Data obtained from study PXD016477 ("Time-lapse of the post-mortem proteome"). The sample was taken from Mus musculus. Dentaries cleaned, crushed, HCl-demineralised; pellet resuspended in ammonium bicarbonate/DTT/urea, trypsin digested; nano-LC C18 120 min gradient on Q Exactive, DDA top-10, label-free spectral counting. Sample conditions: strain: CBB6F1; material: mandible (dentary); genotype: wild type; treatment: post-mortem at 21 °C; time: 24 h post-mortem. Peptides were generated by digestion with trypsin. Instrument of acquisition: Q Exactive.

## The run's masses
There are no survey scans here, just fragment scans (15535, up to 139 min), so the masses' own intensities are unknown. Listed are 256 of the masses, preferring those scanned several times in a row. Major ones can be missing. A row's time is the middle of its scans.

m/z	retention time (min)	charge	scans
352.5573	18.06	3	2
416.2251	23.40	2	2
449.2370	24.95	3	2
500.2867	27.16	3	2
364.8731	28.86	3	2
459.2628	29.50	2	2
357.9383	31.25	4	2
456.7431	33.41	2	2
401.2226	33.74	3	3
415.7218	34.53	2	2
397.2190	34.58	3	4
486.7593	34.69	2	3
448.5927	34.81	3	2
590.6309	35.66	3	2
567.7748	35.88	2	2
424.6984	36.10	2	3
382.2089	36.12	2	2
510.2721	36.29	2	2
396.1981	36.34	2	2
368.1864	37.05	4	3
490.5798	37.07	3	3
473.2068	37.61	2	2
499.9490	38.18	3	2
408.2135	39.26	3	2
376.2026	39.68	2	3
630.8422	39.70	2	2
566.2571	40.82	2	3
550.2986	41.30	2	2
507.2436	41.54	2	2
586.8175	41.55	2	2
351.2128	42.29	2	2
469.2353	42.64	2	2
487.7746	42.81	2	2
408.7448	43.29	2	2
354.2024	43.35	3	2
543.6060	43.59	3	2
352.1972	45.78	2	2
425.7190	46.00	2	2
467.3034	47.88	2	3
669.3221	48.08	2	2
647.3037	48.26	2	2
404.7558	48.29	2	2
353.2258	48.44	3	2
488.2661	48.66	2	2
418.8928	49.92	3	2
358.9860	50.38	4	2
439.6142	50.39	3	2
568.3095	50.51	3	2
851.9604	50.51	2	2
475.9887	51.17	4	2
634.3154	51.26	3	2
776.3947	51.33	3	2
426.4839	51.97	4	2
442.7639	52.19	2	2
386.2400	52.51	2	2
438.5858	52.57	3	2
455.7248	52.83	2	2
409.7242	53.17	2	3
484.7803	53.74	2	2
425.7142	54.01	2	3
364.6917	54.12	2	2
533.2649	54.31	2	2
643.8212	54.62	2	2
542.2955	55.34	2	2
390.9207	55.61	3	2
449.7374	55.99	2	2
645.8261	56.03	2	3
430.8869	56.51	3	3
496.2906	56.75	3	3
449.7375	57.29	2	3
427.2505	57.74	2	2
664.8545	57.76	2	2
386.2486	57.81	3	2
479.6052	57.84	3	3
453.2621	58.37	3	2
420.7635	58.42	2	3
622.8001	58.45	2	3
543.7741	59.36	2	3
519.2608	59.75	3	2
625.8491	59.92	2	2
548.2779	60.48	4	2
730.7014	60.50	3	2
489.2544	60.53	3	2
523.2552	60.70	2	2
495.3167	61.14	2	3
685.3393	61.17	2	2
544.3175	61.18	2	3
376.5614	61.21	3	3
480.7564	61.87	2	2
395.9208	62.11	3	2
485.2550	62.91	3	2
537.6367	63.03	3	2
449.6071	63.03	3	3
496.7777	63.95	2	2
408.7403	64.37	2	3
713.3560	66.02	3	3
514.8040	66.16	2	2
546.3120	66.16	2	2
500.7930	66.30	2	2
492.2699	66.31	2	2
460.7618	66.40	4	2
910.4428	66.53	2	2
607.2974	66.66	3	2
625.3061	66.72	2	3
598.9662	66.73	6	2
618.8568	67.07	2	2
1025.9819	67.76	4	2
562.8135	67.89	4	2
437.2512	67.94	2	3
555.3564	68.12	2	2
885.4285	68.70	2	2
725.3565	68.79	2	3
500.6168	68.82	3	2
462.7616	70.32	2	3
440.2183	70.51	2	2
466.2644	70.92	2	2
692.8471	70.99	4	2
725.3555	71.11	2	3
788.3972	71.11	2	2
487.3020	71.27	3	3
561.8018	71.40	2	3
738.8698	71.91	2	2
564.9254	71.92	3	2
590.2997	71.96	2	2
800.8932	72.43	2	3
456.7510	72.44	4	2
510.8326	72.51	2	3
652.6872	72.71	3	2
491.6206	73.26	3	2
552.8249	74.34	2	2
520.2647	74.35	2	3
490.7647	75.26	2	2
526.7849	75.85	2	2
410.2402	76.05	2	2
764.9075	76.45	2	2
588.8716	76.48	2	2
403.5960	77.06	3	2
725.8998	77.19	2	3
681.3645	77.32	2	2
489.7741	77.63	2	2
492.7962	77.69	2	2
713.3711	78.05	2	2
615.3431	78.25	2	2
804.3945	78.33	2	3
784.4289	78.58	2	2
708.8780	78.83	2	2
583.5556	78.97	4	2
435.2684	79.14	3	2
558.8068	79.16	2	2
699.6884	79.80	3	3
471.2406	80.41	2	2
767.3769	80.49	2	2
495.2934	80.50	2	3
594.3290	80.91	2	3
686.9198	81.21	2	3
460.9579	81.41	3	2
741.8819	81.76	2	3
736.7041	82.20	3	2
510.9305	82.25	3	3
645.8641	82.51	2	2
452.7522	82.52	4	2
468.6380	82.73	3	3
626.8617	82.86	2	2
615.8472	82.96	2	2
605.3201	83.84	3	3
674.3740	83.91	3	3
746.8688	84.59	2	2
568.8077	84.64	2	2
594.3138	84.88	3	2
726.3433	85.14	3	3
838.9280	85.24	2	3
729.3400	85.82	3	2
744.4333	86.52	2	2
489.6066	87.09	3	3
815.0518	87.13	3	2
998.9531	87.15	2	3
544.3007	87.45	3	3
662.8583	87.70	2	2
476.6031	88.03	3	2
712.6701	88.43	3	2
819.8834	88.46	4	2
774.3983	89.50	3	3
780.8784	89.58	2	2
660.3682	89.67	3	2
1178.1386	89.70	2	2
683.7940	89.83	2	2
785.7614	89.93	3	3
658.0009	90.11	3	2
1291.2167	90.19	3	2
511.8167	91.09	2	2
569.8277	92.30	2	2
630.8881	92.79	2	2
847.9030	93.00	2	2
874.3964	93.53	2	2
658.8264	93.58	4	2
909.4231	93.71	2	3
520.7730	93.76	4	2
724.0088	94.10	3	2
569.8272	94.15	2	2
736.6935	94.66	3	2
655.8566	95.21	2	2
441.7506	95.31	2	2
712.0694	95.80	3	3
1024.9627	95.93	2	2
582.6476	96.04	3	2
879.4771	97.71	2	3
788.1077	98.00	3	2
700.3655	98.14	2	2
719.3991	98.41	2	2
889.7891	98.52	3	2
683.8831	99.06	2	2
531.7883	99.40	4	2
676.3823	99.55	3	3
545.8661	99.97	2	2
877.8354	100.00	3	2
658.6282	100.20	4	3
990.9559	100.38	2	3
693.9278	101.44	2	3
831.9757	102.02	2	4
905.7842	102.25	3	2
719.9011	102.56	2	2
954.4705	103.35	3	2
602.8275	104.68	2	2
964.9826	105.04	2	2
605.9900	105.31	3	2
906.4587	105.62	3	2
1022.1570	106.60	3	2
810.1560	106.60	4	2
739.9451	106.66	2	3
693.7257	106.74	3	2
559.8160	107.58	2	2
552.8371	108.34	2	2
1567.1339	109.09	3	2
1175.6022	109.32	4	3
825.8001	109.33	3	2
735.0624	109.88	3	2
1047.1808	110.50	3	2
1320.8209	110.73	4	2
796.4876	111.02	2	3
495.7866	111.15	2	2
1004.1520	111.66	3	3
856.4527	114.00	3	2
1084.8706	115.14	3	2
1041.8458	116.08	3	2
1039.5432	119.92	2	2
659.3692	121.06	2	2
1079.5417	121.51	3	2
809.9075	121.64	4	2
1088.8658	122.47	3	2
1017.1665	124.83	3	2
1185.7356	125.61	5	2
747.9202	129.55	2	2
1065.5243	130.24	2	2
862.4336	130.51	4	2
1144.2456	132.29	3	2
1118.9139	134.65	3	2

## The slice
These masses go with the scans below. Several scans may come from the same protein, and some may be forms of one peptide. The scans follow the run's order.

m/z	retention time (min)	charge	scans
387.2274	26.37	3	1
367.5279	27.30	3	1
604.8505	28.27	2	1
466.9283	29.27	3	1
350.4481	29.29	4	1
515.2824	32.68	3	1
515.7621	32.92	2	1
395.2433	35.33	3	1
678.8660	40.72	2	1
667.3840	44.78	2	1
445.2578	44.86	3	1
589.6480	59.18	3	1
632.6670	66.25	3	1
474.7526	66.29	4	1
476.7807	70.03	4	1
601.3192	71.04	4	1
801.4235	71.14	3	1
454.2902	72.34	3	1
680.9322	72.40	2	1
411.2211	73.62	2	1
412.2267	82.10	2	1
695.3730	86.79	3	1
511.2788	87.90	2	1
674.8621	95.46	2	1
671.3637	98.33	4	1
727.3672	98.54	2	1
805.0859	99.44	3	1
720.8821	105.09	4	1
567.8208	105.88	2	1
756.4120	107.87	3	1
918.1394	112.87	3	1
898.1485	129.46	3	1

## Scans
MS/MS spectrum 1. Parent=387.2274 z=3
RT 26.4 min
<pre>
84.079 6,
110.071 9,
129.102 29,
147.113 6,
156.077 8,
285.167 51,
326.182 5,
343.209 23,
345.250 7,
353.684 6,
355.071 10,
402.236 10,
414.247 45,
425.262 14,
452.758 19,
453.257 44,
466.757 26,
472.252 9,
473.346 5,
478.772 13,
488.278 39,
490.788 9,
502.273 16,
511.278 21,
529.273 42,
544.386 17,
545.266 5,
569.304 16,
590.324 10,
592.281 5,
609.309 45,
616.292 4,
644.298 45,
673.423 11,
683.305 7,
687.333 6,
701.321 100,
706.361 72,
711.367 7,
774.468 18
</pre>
Ion assignments:
- 147.113: y1
- 345.250: y3
- 473.346: y4
- 544.386: y5
- 673.423: y6
- 774.468: y7
- 616.292: b6
- 687.333: b7
- 129.102: y1-H2O
- 414.247: y8-H2O++
- 478.772: y9-H2O++
Putative peptide: GKEATEAKVVK
Confidence in the match: 99%
Also possible: n/a
Source protein: Periaxin (Prx, O55103)

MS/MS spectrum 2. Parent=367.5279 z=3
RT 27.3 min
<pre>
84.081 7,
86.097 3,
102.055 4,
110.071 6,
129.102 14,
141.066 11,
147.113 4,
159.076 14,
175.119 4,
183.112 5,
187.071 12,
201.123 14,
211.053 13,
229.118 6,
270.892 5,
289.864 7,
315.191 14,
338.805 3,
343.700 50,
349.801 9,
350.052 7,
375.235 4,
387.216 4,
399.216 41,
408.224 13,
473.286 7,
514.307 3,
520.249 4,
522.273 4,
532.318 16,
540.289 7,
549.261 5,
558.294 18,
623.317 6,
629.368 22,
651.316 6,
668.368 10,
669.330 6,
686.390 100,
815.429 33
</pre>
Ion assignments:
- 147.113: y1
- 532.318: y5
- 629.368: y6
- 315.191: y6++
- 686.390: y7
- 343.700: y7++
- 815.429: y8
- 408.224: y8++
- 522.273: y10++
- 187.071: b2
- 129.102: y1-H2O
- 514.307: y5-H2O
- 399.216: y8-H2O++
- 159.076: a2
- 201.123: internal EV-CO
- 229.118: internal EV
- 84.081: immonium K-NH3
- 102.055: immonium E
Putative peptide: GEVEGPGRATK
Confidence in the match: 99%
Also possible: n/a
Source protein: Periaxin (Prx, O55103)

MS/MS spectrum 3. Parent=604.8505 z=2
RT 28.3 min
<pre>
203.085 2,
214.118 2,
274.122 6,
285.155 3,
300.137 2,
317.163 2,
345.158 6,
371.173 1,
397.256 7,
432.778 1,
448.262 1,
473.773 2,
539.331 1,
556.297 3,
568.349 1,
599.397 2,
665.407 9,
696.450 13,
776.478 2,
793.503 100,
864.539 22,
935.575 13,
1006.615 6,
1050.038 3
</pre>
Ion assignments:
- 599.397: y5
- 696.450: y6
- 793.503: y7
- 397.256: y7++
- 864.539: y8
- 432.778: y8++
- 935.575: y9
- 1006.615: y10
- 539.331: y11++
- 203.085: b2
- 274.122: b3
- 345.158: b4
- 776.478: y7-NH3
- 317.163: a4
- 214.118: internal AAA
- 285.155: internal AAAA
Putative peptide: MAAAAPPPRKAK
Confidence in the match: 99%
Also possible: n/a
Source protein: Periaxin (Prx, O55103)

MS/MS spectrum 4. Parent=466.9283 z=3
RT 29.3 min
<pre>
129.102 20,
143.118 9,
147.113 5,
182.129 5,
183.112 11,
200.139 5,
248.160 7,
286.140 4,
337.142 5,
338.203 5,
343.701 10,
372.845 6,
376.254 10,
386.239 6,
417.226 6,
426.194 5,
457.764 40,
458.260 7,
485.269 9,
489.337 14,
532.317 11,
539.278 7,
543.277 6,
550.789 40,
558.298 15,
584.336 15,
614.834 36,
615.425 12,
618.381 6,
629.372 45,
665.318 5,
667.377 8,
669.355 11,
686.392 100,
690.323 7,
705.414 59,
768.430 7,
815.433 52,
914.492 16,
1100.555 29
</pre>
Relative to scan 2, this peptide measures about 298.20 Da heavier. Shared peaks include that scan's y1, y5, y6, y7, y7++ and y8. Moved by the same mass: scan 2's b2 to 485.269 (b5 here).
Ion assignments:
- 147.113: y1
- 248.160: y2
- 532.317: y5
- 629.372: y6
- 686.392: y7
- 343.701: y7++
- 815.433: y8
- 914.492: y9
- 457.764: y9++
- 1100.555: y11
- 550.789: y11++
- 614.834: y12++
- 485.269: b5
- 584.336: b6
- 129.102: y1-H2O
- 669.355: y7-NH3
- 143.118: a2
- 286.140: internal GEV
Putative peptide: AVKGEVEGPGRATK
Confidence in the match: 99%
Also possible: n/a
Source protein: Periaxin (Prx, O55103)

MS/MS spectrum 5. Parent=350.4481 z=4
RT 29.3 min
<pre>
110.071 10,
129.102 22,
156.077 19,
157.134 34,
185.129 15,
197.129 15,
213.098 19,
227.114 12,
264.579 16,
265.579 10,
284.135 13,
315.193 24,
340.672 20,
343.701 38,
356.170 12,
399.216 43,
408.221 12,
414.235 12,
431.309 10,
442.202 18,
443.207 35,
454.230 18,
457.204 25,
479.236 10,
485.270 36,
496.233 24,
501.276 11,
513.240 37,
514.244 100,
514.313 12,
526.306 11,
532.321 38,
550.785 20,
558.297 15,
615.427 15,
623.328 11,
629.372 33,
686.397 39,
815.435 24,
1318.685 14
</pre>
The same neutral mass as scan 4, at another charge and at about the same time. Shared peaks include that scan's b5, y5, y6, y7, y7++, y8 and y11++.
Ion assignments:
- 532.321: y5
- 629.372: y6
- 315.193: y6++
- 686.397: y7
- 343.701: y7++
- 815.435: y8
- 408.221: y8++
- 550.785: y11++
- 485.270: b5
- 129.102: y1-H2O
- 514.313: y5-H2O
- 399.216: y8-H2O++
- 454.230: b10-NH3++
- 414.235: internal VKGE
Putative peptide: AVKGEVEGPGRATK
Confidence in the match: 90%
Also possible: n/a
Source protein: Periaxin (Prx, O55103)

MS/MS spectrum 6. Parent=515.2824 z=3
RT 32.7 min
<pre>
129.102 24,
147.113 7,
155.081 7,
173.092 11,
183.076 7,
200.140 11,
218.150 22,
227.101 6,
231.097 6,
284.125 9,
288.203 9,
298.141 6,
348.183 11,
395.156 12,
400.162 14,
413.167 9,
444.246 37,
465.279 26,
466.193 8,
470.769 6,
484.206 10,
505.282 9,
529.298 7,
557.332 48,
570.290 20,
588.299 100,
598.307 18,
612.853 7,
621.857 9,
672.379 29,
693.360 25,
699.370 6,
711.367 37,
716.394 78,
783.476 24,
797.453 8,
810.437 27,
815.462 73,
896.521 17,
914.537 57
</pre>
Ion assignments:
- 147.113: y1
- 218.150: y2
- 444.246: y4
- 588.299: y6
- 716.394: y7
- 815.462: y8
- 914.537: y9
- 557.332: y11++
- 621.857: y12++
- 672.379: y13++
- 699.370: b14++
- 129.102: y1-H2O
- 200.140: y2-H2O
- 570.290: y6-H2O
- 797.453: y8-H2O
- 896.521: y9-H2O
- 612.853: y12-H2O++
- 183.076: b2-H2O
- 284.125: b3-H2O
- 413.167: b4-H2O
- 484.206: b5-H2O
- 711.367: b7-H2O
- 810.437: b8-H2O
- 173.092: a2
- 227.101: internal PE
- 231.097: internal TE
- 298.141: internal PEA
Putative peptide: EATEAKVVKGSPEAK
Confidence in the match: 99%
Also possible: n/a
Source protein: Periaxin (Prx, O55103)

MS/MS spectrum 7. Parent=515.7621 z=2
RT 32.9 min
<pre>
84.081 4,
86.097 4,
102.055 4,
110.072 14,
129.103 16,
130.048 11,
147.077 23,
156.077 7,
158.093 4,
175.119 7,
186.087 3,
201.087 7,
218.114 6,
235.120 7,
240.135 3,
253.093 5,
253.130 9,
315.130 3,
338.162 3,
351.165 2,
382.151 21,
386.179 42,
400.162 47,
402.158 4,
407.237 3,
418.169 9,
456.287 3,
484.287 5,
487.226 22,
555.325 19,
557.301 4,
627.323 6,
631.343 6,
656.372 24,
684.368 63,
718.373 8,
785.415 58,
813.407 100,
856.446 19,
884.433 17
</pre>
Ion assignments:
- 147.077: y1
- 218.114: y2
- 484.287: b4
- 555.325: b5
- 684.368: b6
- 813.407: b7
- 130.048: y1-NH3
- 201.087: y2-NH3
- 656.372: a6
- 785.415: a7
- 102.055: immonium E
Putative peptide: VREVAEEAQ
Confidence in the match: 99%
Also possible: n/a
Source protein: Periaxin (Prx, O55103)

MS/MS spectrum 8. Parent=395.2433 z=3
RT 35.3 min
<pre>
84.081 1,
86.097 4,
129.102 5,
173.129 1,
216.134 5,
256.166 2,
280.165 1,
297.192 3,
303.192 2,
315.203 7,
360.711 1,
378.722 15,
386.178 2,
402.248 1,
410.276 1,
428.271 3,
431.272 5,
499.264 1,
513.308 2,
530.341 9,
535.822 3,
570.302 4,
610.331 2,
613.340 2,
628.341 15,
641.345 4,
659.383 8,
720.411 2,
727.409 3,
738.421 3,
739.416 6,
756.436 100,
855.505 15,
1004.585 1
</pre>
Ion assignments:
- 431.272: y3
- 530.341: y4
- 659.383: y5
- 756.436: y6
- 378.722: y6++
- 855.505: y7
- 535.822: y9++
- 129.102: y1-H2O
- 738.421: y6-H2O
- 739.416: y6-NH3
- 410.276: b4-H2O
- 173.129: a2
- 216.134: internal SK
- 297.192: internal SKV-H2O
- 315.203: internal SKV
- 610.331: internal PEVQR
- 84.081: immonium K-NH3
- 86.097: immonium L/I
Putative peptide: LSKVPEVQRK
Confidence in the match: 99%
Also possible: n/a
Source protein: Periaxin (Prx, O55103)

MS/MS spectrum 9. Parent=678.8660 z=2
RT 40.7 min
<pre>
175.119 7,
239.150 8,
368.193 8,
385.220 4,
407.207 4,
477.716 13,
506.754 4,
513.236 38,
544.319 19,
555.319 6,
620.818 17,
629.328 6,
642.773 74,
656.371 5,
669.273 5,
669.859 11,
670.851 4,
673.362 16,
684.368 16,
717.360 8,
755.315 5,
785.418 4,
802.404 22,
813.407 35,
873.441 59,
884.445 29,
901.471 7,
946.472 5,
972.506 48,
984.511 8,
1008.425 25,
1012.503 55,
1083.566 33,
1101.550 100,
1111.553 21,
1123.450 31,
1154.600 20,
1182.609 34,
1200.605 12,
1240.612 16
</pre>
Relative to scan 7, this peptide measures about 326.21 Da heavier. The peaks in common include scan 7's b5, b6 and b7. Moved by the same mass: that scan's y2 to 544.319 (y5 here).
Ion assignments:
- 175.119: y1
- 544.319: y5
- 673.362: y6
- 802.404: y7
- 873.441: y8
- 972.506: y9
- 1101.550: y10
- 629.328: y11++
- 385.220: b3
- 555.319: b5
- 684.368: b6
- 813.407: b7
- 407.207: b7++
- 884.445: b8
- 1012.503: b9
- 506.754: b9++
- 1182.609: b11
- 620.818: y11-NH3++
- 239.150: b2-NH3
- 368.193: b3-NH3
- 656.371: a6
- 785.418: a7
- 984.511: a9
- 669.859: precursor-H2O++
Putative peptide: VREVAEEAQVAR
Confidence in the match: 99%
Also possible: n/a
Source protein: Periaxin (Prx, O55103)

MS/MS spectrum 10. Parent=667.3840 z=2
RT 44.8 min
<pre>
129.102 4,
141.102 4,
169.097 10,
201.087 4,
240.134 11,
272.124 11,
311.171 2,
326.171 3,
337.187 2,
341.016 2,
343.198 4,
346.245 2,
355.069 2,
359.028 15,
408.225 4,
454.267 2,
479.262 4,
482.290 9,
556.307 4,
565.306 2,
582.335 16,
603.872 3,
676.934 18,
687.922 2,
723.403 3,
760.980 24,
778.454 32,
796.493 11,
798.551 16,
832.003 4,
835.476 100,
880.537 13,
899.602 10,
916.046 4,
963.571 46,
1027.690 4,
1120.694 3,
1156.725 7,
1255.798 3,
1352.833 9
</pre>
Ion assignments:
- 582.335: y6
- 778.454: y8
- 835.476: y9
- 963.571: y10
- 482.290: y10++
- 201.087: b2
- 272.124: b3
- 556.307: b6
- 565.306: y6-NH3
- 141.102: internal PA-CO
- 169.097: internal PA
- 240.134: internal PAA
- 311.171: internal AAPA
- 337.187: internal PAAP
- 408.225: internal PAAPA
Putative peptide: AEAVKGPVPAAPAR
Confidence in the match: 90%
Also possible: n/a
Source protein: Periaxin (Prx, O55103)

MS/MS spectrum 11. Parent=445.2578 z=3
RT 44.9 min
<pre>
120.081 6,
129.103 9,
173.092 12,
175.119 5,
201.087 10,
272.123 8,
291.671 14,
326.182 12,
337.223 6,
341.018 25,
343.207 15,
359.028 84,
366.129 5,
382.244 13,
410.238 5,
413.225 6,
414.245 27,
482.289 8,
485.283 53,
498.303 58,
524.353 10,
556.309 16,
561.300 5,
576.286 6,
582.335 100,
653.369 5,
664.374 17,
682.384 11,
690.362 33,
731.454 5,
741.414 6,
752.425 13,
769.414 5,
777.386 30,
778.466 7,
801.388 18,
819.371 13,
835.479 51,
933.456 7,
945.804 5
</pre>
The same neutral mass as scan 10, at another charge and at about the same time. Recurring here: that scan's b2, b3, b6, y6, y9 and y10++.
Ion assignments:
- 175.119: y1
- 343.207: y3
- 414.245: y4
- 485.283: y5
- 582.335: y6
- 291.671: y6++
- 835.479: y9
- 482.289: y10++
- 201.087: b2
- 272.123: b3
- 556.309: b6
- 752.425: b8
- 326.182: y3-NH3
- 664.374: y7-NH3
- 173.092: a2
- 382.244: internal VKGP
Putative peptide: AEAVKGPVPAAPAR
Confidence in the match: 99%
Also possible: n/a
Source protein: Periaxin (Prx, O55103)

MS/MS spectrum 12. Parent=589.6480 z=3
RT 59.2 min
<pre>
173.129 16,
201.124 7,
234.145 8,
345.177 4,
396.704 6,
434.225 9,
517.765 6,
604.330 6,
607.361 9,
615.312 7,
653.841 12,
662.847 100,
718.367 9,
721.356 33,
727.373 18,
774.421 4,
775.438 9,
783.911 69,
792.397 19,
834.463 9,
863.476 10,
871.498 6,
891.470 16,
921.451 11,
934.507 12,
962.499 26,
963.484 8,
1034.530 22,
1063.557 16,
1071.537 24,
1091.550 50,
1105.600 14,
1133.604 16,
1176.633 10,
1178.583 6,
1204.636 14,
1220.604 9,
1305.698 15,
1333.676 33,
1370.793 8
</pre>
Ion assignments:
- 234.145: y2
- 434.225: y4
- 604.330: y6
- 1071.537: y11
- 662.847: y13++
- 727.373: y14++
- 783.911: y15++
- 201.124: b2
- 345.177: y3-H2O
- 653.841: y13-H2O++
- 718.367: y14-H2O++
- 173.129: a2
Putative peptide: SLLEPRPSGPEAVAESK
Confidence in the match: 90%
Also possible: n/a
Source protein: Periaxin (Prx, O55103)

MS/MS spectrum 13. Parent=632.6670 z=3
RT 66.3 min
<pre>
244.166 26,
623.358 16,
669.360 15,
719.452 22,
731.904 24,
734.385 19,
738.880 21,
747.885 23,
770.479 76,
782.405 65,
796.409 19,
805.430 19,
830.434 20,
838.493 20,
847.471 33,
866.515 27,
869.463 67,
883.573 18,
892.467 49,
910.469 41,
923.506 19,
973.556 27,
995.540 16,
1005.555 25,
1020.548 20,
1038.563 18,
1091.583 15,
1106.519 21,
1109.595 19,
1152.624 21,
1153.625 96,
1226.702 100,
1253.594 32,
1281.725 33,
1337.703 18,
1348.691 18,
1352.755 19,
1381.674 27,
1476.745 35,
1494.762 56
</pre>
Ion assignments:
- 244.166: y2
- 719.452: y6
- 866.515: y7
- 1153.625: y10
- 1281.725: y11
- 1352.755: y12
- 805.430: y14++
- 869.463: y16++
- 731.904: y13-H2O++
Putative peptide: SAGAEQAKGTEFSFKLPK
Confidence in the match: 99%
Also possible: n/a
Source protein: Periaxin (Prx, O55103)

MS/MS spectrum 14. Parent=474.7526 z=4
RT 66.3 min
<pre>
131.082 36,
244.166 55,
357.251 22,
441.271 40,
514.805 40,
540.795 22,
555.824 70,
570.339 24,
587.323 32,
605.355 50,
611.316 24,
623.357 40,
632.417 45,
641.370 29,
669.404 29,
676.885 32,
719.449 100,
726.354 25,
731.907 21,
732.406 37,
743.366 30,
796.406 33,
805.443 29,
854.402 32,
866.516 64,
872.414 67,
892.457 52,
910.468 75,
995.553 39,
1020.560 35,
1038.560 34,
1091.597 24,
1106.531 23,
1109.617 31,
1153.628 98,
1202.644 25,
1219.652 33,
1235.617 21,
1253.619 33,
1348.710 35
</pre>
Same neutral mass as scan 13, in a different charge state and at about the same time. Recurring here: scan 13's y2, y6, y7, y10 and y14++.
Ion assignments:
- 244.166: y2
- 357.251: y3
- 632.417: y5
- 719.449: y6
- 866.516: y7
- 995.553: y8
- 1153.628: y10
- 641.370: y11++
- 676.885: y12++
- 805.443: y14++
- 743.366: b8
- 731.907: y13-H2O++
- 732.406: y13-NH3++
- 131.082: a2
Putative peptide: SAGAEQAKGTEFSFKLPK
Confidence in the match: 99%
Also possible: n/a
Source protein: Periaxin (Prx, O55103)

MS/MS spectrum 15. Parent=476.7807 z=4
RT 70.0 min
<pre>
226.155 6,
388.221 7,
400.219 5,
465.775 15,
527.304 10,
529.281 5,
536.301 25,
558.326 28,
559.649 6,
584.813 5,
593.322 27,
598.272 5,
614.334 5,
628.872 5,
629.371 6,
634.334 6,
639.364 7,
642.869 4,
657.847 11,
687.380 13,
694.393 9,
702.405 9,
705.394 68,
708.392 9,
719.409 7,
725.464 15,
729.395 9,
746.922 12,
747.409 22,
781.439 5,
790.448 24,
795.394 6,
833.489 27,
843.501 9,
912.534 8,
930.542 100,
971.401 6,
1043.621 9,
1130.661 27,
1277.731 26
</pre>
Ion assignments:
- 388.221: y4
- 558.326: y6
- 705.394: y7
- 833.489: y8
- 930.542: y9
- 465.775: y9++
- 1043.621: y10
- 1130.661: y11
- 1277.731: y12
- 639.364: y12++
- 746.922: y14++
- 790.448: y15++
- 527.304: y15+++
- 559.649: y16+++
- 702.405: b13++
- 226.155: y2-H2O
- 687.380: y7-H2O
- 912.534: y9-H2O
- 781.439: y15-H2O++
- 400.219: internal KPSS
Putative peptide: VKPSSKFSLPKFGLSGPK
Confidence in the match: 99%
Also possible: n/a
Source protein: Periaxin (Prx, O55103)

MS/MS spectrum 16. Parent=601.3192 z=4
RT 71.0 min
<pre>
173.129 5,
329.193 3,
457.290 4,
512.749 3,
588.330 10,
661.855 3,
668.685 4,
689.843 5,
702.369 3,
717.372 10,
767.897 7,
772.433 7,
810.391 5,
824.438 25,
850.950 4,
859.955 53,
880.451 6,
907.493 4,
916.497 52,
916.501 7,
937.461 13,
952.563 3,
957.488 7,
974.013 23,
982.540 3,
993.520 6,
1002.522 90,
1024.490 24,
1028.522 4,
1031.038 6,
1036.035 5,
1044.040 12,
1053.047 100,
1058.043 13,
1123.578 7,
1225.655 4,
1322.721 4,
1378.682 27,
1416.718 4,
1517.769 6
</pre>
Ion assignments:
- 329.193: y3
- 457.290: y4
- 588.330: y5
- 717.372: y6
- 937.461: y8
- 1024.490: y9
- 512.749: y9++
- 1378.682: y13
- 689.843: y13++
- 767.897: y14++
- 824.438: y15++
- 859.955: y16++
- 916.497: y17++
- 974.013: y18++
- 1002.522: y19++
- 668.685: y19+++
- 1053.047: y20++
- 702.369: y20+++
- 1517.769: y14-NH3
- 850.950: y16-H2O++
- 907.493: y17-H2O++
- 993.520: y19-H2O++
- 1044.040: y20-H2O++
- 173.129: a2
Putative peptide: TVPTGDLALRPGTVSGYEMKGPR
Confidence in the match: 99%
Also possible: n/a
Source protein: Periaxin (Prx, O55103)

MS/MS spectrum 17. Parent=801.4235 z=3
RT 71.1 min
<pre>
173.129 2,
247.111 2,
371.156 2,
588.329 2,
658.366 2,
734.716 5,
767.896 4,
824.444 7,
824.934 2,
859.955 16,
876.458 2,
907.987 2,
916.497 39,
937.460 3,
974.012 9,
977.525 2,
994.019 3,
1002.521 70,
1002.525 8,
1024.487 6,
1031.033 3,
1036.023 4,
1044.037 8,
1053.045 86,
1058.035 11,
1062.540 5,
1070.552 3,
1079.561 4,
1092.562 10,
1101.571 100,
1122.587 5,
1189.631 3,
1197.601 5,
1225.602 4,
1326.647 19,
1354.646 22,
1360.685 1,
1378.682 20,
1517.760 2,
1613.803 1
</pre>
The same neutral mass as scan 16, in a different charge state and at about the same time. Recurring here: that scan's y13, y14++, y15++, y16++, y17++, y18++, y19++ and y20++.
Ion assignments:
- 588.329: y5
- 937.460: y8
- 1024.487: y9
- 1378.682: y13
- 767.896: y14++
- 824.444: y15++
- 859.955: y16++
- 916.497: y17++
- 974.012: y18++
- 1002.521: y19++
- 1053.045: y20++
- 1101.571: y21++
- 734.716: y21+++
- 1517.760: y14-NH3
- 907.987: y17-NH3++
- 1044.037: y20-H2O++
- 1092.562: y21-H2O++
- 173.129: a2
- 371.156: internal PTGD
Putative peptide: TVPTGDLALRPGTVSGYEMKGPR
Confidence in the match: 99%
Also possible: n/a
Source protein: Periaxin (Prx, O55103)

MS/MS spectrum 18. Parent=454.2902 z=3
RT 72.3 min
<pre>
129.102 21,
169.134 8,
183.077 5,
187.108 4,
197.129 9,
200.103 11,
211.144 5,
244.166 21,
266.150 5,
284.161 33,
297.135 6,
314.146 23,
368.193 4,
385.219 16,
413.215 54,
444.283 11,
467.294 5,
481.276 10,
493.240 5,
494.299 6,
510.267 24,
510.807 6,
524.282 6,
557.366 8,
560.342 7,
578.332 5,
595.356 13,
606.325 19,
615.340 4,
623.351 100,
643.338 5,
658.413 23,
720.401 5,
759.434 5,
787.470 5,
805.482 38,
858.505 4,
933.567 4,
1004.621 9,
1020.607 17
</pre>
Ion assignments:
- 244.166: y2
- 444.283: y4
- 557.366: y5
- 658.413: y6
- 805.482: y7
- 933.567: y8
- 467.294: y8++
- 1020.607: y9
- 510.807: y9++
- 560.342: y10++
- 1004.621: b9
- 129.102: y1-H2O
- 787.470: b7-NH3
- 494.299: b9-NH3++
Putative peptide: LKVSKFTISLPK
Confidence in the match: 99%
Also possible: n/a
Source protein: Periaxin (Prx, O55103)

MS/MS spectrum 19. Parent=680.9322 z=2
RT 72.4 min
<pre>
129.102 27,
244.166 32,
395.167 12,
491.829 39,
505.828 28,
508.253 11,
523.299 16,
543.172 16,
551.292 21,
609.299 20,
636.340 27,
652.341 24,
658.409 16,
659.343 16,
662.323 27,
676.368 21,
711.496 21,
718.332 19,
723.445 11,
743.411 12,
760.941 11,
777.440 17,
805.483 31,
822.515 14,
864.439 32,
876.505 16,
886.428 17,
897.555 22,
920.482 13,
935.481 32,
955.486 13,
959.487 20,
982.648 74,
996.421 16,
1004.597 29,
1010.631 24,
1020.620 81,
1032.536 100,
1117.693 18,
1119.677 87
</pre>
The same neutral mass as scan 18, in a different charge state and at about the same time. Shared peaks include scan 18's y2, y6, y7 and y9.
Ion assignments:
- 244.166: y2
- 658.409: y6
- 805.483: y7
- 1020.620: y9
- 1119.677: y10
- 1004.597: b9
- 1117.693: b10
- 129.102: y1-H2O
Putative peptide: LKVSKFTISLPK
Confidence in the match: 99%
Also possible: n/a
Source protein: Periaxin (Prx, O55103)

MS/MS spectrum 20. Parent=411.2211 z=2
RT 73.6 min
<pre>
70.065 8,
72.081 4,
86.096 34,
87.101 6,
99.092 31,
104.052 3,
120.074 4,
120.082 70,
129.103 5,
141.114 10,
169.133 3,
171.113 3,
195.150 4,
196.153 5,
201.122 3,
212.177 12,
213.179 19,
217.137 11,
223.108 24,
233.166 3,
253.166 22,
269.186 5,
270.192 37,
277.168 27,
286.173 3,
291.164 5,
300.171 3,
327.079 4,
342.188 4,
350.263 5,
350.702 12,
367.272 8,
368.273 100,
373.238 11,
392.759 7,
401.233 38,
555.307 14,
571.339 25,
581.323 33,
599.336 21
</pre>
Ion assignments:
- 223.108: y2
- 270.192: b2
- 401.233: b3
- 599.336: b5
- 300.171: b5++
- 253.166: b2-NH3
- 581.323: b5-H2O
- 291.164: b5-H2O++
- 373.238: a3
- 571.339: a5
- 70.065: immonium P
- 86.096: immonium L/I
- 104.052: immonium M
- 120.082: immonium F
- 87.101: immonium L/I 13C
Putative peptide: LRMPTFG
Confidence in the match: 65%
Also possible: n/a
Source protein: Periaxin (Prx, O55103), if the peptide is right

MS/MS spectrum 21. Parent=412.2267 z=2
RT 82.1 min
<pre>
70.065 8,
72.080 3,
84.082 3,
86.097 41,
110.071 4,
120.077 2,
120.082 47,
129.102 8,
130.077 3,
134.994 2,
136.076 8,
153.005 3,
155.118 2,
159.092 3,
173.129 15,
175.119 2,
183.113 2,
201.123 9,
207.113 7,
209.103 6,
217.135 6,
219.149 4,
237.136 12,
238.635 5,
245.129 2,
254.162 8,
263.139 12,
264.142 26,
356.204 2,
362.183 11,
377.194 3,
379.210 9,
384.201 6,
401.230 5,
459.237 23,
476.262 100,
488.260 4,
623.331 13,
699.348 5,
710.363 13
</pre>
Ion assignments:
- 379.210: y3
- 476.262: y4
- 238.635: y4++
- 623.331: y5
- 710.363: y6
- 201.123: b2
- 362.183: y3-NH3
- 459.237: y4-NH3
- 183.113: b2-H2O
- 173.129: a2
- 217.135: internal FP-CO
- 245.129: internal FP
- 254.162: internal PR
- 401.230: internal FPR
- 488.260: internal SFPR
- 70.065: immonium P
- 86.097: immonium L/I
- 120.082: immonium F
Putative peptide: LSFPRFG
Confidence in the match: 95%
Also possible: n/a
Source protein: Periaxin (Prx, O55103)

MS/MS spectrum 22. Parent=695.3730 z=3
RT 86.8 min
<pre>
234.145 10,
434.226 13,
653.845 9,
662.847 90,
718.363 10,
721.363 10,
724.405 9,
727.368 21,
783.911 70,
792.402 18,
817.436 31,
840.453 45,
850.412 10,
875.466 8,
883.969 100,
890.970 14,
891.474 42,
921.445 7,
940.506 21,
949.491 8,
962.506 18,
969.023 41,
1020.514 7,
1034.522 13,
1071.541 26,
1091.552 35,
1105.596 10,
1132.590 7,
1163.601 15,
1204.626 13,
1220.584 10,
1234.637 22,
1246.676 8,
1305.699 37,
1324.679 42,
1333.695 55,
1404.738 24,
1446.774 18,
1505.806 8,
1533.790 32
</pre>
Against scan 12, the neutral mass is about 317.17 Da heavier. Recurring here: scan 12's y2, y4, y11, y13++, y14++ and y15++.
Ion assignments:
- 234.145: y2
- 434.226: y4
- 1071.541: y11
- 1324.679: y13
- 662.847: y13++
- 727.368: y14++
- 783.911: y15++
- 840.453: y16++
- 883.969: y17++
- 940.506: y18++
- 969.023: y19++
- 653.845: y13-H2O++
- 718.363: y14-H2O++
- 817.436: b16-NH3++
Putative peptide: FGLSLLEPRPSGPEAVAESK
Confidence in the match: 99%
Also possible: n/a
Source protein: Periaxin (Prx, O55103)

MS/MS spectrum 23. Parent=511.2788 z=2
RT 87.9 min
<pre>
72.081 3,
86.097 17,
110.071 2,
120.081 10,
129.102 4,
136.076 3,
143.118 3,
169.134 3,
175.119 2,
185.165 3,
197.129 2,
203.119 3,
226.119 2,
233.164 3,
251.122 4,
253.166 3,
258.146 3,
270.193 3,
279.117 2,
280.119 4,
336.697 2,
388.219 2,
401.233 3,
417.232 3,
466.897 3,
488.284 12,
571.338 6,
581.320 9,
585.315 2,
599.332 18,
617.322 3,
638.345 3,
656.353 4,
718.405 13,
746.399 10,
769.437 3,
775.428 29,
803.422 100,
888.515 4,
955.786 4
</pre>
Ion assignments:
- 270.193: b2
- 401.233: b3
- 599.332: b5
- 746.399: b6
- 803.422: b7
- 258.146: y3-H2O
- 253.166: b2-NH3
- 581.320: b5-H2O
- 571.338: a5
- 718.405: a6
- 775.428: a7
- 86.097: immonium L/I
- 120.081: immonium F
Putative peptide: LRMPTFGLS
Confidence in the match: 98%
Also possible: n/a
Source protein: Periaxin (Prx, O55103)

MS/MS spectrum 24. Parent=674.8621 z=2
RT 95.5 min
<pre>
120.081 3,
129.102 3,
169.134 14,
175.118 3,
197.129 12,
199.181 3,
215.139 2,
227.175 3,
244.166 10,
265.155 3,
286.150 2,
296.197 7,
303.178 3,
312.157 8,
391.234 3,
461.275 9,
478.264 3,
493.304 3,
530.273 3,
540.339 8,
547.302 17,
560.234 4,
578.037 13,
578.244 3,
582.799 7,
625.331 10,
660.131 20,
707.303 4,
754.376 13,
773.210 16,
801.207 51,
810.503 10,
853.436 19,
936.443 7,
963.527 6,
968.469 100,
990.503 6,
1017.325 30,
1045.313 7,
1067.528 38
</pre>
Ion assignments:
- 244.166: y2
- 391.234: y3
- 478.264: y4
- 625.331: y5
- 754.376: y6
- 853.436: y7
- 968.469: y8
- 1067.528: y9
- 582.799: y10++
- 129.102: y1-H2O
- 169.134: internal PV-CO
- 197.129: internal PV
- 312.157: internal PVD
- 120.081: immonium F
Putative peptide: LAPVDVEFSFPK
Confidence in the match: 99%
Also possible: n/a
Source protein: Periaxin (Prx, O55103)

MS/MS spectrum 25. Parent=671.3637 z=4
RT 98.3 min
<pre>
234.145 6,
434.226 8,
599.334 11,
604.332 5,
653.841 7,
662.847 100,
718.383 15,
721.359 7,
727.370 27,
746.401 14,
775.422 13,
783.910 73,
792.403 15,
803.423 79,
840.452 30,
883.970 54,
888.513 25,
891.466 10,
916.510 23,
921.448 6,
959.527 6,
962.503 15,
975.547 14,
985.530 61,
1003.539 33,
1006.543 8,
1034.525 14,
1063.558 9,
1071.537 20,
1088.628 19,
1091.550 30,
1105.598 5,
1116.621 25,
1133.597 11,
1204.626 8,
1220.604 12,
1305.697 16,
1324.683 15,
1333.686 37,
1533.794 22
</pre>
Compared with scan 22, this peptide measures about 598.33 Da heavier. Shared peaks include that scan's y4, y11, y13, y13++, y14++, y15++, y16++ and y17++.
Ion assignments:
- 234.145: y2
- 434.226: y4
- 604.332: y6
- 1071.537: y11
- 1324.683: y13
- 662.847: y13++
- 727.370: y14++
- 783.910: y15++
- 840.452: y16++
- 883.970: y17++
- 599.334: b5
- 746.401: b6
- 803.423: b7
- 916.510: b8
- 1003.539: b9
- 1116.621: b10
- 653.841: y13-H2O++
- 985.530: b9-H2O
- 888.513: a8
- 975.547: a9
- 1088.628: a10
Putative peptide: LRMPTFGLSLLEPRPSGPEAVAESK
Confidence in the match: 99%
Also possible: n/a
Source protein: Periaxin (Prx, O55103)

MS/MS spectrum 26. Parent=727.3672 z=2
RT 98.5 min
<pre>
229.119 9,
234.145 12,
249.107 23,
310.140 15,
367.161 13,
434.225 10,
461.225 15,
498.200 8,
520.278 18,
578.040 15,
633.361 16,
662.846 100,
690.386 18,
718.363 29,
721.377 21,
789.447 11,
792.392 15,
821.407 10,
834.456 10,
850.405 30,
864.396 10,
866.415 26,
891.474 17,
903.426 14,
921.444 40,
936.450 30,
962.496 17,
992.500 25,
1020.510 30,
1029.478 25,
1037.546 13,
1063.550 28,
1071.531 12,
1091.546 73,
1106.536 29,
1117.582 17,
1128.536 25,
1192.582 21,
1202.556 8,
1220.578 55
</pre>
Relative to scan 12, the neutral mass is about 313.20 Da lighter. The peaks in common include that scan's y2, y4, y11 and y13++.
Ion assignments:
- 234.145: y2
- 434.225: y4
- 1071.531: y11
- 662.846: y13++
- 850.405: b8
- 921.444: b9
- 461.225: b9++
- 1020.510: b10
- 1091.546: b11
- 903.426: b9-H2O
- 1063.550: a11
- 718.363: precursor-H2O++
Putative peptide: EPRPSGPEAVAESK
Confidence in the match: 99%
Also possible: n/a
Source protein: Periaxin (Prx, O55103)

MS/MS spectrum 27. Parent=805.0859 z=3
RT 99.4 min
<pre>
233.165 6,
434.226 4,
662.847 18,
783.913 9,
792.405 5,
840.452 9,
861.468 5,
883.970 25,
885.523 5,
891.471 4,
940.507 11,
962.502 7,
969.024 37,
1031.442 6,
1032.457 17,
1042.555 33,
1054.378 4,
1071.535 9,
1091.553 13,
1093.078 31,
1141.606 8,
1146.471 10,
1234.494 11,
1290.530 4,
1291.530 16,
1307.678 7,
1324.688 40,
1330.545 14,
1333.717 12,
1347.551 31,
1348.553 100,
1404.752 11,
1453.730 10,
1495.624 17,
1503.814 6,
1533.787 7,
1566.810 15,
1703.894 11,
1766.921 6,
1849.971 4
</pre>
Relative to scan 25, this peptide measures about 269.19 Da lighter. The peaks in common include scan 25's y4, y11, y13, y13++, y15++, y16++ and y17++.
Ion assignments:
- 434.226: y4
- 1071.535: y11
- 1324.688: y13
- 662.847: y13++
- 1453.730: y14
- 1566.810: y15
- 783.913: y15++
- 840.452: y16++
- 1766.921: y17
- 883.970: y17++
- 940.507: y18++
- 969.024: y19++
- 1042.555: y20++
- 1093.078: y21++
- 1141.606: y22++
Putative peptide: MPTFGLSLLEPRPSGPEAVAESK
Confidence in the match: 99%
Also possible: n/a
Source protein: Periaxin (Prx, O55103)

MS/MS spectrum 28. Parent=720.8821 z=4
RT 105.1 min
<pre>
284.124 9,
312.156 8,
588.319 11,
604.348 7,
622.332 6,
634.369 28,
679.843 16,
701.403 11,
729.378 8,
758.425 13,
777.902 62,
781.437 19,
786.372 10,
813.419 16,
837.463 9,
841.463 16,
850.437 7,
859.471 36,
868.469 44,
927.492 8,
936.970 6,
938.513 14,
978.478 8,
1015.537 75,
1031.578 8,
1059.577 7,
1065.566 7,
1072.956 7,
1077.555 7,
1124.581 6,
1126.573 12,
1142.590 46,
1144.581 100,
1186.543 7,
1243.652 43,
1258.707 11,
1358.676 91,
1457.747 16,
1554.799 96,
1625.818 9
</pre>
Ion assignments:
- 634.369: y5
- 781.437: y6
- 868.469: y7
- 1015.537: y8
- 1144.581: y9
- 1243.652: y10
- 622.332: y10++
- 1358.676: y11
- 679.843: y11++
- 1457.747: y12
- 729.378: y12++
- 1554.799: y13
- 777.902: y13++
- 813.419: y14++
- 588.319: b6
- 701.403: b7
- 758.425: b8
- 859.471: b9
- 1142.590: b12
- 1126.573: y9-H2O
- 841.463: b9-H2O
- 938.513: b10-H2O
- 1124.581: b12-H2O
- 284.124: internal PAD
- 312.156: internal PVD
Putative peptide: KMVTGALGTPADLAPVDVEFSFPKFSR
Confidence in the match: 99%
Also possible: n/a
Source protein: Periaxin (Prx, O55103)

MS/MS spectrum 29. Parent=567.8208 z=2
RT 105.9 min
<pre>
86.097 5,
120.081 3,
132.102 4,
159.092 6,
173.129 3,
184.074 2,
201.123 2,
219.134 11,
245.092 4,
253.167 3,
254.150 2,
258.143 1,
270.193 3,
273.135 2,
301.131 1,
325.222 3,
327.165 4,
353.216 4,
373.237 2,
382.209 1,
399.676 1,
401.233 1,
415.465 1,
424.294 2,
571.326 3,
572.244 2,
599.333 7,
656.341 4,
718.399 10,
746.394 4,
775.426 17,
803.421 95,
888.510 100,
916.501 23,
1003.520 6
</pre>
Against scan 23, the neutral mass is about 113.08 Da heavier. The peaks in common include scan 23's b2, b3, b5, b6 and b7.
Ion assignments:
- 132.102: y1
- 219.134: y2
- 270.193: b2
- 401.233: b3
- 599.333: b5
- 746.394: b6
- 803.421: b7
- 916.501: b8
- 201.123: y2-H2O
- 253.167: b2-NH3
- 373.237: a3
- 775.426: a7
- 888.510: a8
- 258.143: internal GLS
- 86.097: immonium L/I
- 120.081: immonium F
Putative peptide: LRMPTFGLSL
Confidence in the match: 99%
Also possible: n/a
Source protein: Periaxin (Prx, O55103)

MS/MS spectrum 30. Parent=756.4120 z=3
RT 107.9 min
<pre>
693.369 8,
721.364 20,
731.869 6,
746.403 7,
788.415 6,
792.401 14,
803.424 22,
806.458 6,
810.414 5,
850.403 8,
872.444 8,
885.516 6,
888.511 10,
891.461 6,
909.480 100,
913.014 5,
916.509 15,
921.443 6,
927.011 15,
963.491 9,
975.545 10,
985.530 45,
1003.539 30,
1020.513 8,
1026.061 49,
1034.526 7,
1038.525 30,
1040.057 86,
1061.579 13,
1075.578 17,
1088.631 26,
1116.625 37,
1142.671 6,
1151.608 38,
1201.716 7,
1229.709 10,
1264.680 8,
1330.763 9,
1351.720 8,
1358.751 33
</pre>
Against scan 25, this peptide measures about 415.21 Da lighter. The peaks in common include scan 25's b6, b7, b8, b9 and b10. Moved by the same mass: that scan's y13 to 909.480 (y9 here).
Ion assignments:
- 909.480: y9
- 1038.525: y10
- 1151.608: y11
- 1264.680: y12
- 1351.720: y13
- 746.403: b6
- 803.424: b7
- 916.509: b8
- 1003.539: b9
- 1116.625: b10
- 1229.709: b11
- 1358.751: b12
- 806.458: b14++
- 927.011: b17++
- 975.545: b18++
- 1040.057: b19++
- 1075.578: b20++
- 891.461: y9-H2O
- 1020.513: y10-H2O
- 985.530: b9-H2O
- 888.511: a8
- 1088.631: a10
- 1201.716: a11
- 1330.763: a12
Putative peptide: LRMPTFGLSLLEPRPSGPEAV
Confidence in the match: 99%
Also possible: n/a
Source protein: Periaxin (Prx, O55103)

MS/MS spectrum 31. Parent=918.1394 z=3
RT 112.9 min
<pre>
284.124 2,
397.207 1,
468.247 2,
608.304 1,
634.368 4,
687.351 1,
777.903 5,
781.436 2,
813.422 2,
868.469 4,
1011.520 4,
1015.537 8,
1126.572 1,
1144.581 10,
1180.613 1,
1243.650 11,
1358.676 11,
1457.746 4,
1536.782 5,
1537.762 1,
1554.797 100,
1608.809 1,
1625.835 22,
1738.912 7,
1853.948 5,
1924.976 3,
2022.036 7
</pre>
Against scan 28, this peptide measures about 128.10 Da lighter. Recurring here: that scan's y8, y9, y10, y11, y12, y13, y13++ and y14++.
Ion assignments:
- 634.368: y5
- 781.436: y6
- 868.469: y7
- 1015.537: y8
- 1144.581: y9
- 1243.650: y10
- 1358.676: y11
- 1457.746: y12
- 1554.797: y13
- 777.903: y13++
- 1625.835: y14
- 813.422: y14++
- 1738.912: y15
- 1853.948: y16
- 1924.976: y17
- 2022.036: y18
- 1011.520: y18++
- 1126.572: y9-H2O
- 1536.782: y13-H2O
- 1537.762: y13-NH3
- 1180.613: b13-H2O
- 284.124: internal PAD
- 397.207: internal PADL
- 468.247: internal PADLA
Putative peptide: MVTGALGTPADLAPVDVEFSFPKFSR
Confidence in the match: 99%
Also possible: n/a
Source protein: Periaxin (Prx, O55103)

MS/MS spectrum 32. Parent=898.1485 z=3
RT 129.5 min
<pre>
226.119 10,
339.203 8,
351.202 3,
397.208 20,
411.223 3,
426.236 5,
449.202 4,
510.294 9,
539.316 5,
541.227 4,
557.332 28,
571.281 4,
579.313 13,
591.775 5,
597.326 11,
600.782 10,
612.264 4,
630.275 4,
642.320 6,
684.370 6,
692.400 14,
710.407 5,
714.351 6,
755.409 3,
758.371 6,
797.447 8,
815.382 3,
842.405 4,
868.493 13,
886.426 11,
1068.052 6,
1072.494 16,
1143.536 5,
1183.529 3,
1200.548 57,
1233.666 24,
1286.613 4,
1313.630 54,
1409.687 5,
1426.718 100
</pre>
Ion assignments:
- 557.332: y5
- 630.275: b7
- 758.371: b8
- 815.382: b9
- 886.426: b10
- 1072.494: b12
- 1143.536: b13
- 1200.548: b14
- 600.782: b14++
- 1313.630: b15
- 1426.718: b16
- 539.316: y5-H2O
- 541.227: b6-H2O
- 612.264: b7-H2O
- 1183.529: b14-NH3
- 591.775: b14-H2O++
- 1409.687: b16-NH3
- 226.119: internal PQ
- 339.203: internal IPQ
- 397.208: internal PALD
- 426.236: internal SIPQ
- 510.294: internal PALDL
- 597.326: internal PALDLS
Putative peptide: AGTEAEAKGAGEAGLLPALDLSIPQLSL
Confidence in the match: 90%
Also possible: n/a
Source protein: Periaxin (Prx, O55103)

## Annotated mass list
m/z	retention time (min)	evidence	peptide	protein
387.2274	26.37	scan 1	GKEATEAKVVK	Prx
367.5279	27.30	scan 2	GEVEGPGRATK	Prx
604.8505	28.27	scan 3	MAAAAPPPRKAK	Prx
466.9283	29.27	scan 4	AVKGEVEGPGRATK	Prx
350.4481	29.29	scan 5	AVKGEVEGPGRATK	Prx
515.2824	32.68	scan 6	EATEAKVVKGSPEAK	Prx
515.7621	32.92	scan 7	VREVAEEAQ	Prx
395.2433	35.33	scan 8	LSKVPEVQRK	Prx
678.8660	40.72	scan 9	VREVAEEAQVAR	Prx
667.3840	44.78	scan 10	AEAVKGPVPAAPAR	Prx
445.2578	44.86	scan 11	AEAVKGPVPAAPAR	Prx
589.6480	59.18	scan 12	SLLEPRPSGPEAVAESK	Prx
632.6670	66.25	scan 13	SAGAEQAKGTEFSFKLPK	Prx
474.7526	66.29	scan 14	SAGAEQAKGTEFSFKLPK	Prx
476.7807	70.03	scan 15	VKPSSKFSLPKFGLSGPK	Prx
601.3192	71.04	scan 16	TVPTGDLALRPGTVSGYEMKGPR	Prx
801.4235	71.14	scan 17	TVPTGDLALRPGTVSGYEMKGPR	Prx
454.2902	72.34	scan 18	LKVSKFTISLPK	Prx
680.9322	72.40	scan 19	LKVSKFTISLPK	Prx
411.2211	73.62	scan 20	LRMPTFG (uncertain)	Prx, if the peptide is right
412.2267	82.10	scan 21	LSFPRFG	Prx
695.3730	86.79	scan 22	FGLSLLEPRPSGPEAVAESK	Prx
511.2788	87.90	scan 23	LRMPTFGLS	Prx
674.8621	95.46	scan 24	LAPVDVEFSFPK	Prx
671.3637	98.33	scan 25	LRMPTFGLSLLEPRPSGPEAVAESK	Prx
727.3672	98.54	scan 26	EPRPSGPEAVAESK	Prx
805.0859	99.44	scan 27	MPTFGLSLLEPRPSGPEAVAESK	Prx
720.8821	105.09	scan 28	KMVTGALGTPADLAPVDVEFSFPKFSR	Prx
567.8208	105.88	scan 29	LRMPTFGLSL	Prx
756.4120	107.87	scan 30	LRMPTFGLSLLEPRPSGPEAV	Prx
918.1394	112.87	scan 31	MVTGALGTPADLAPVDVEFSFPKFSR	Prx
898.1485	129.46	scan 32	AGTEAEAKGAGEAGLLPALDLSIPQLSL	Prx

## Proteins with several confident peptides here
- Scans 1, 2, 3, 4, 5, 6, 7, 8, 9, 10, 11, 12, 13, 14, 15, 16, 17, 18, 19, 21, 22, 23, 24, 25, 26, 27, 28, 29, 30, 31 and 32: 26 peptides of Periaxin (Prx, O55103). These scans cover residues 99-121, 139-165, 172-185, 195-218, 360-366, 369-385, 391-415, 728-755, 873-916 and 919-946 of its 1391 residues. Scan 20 may belong here too.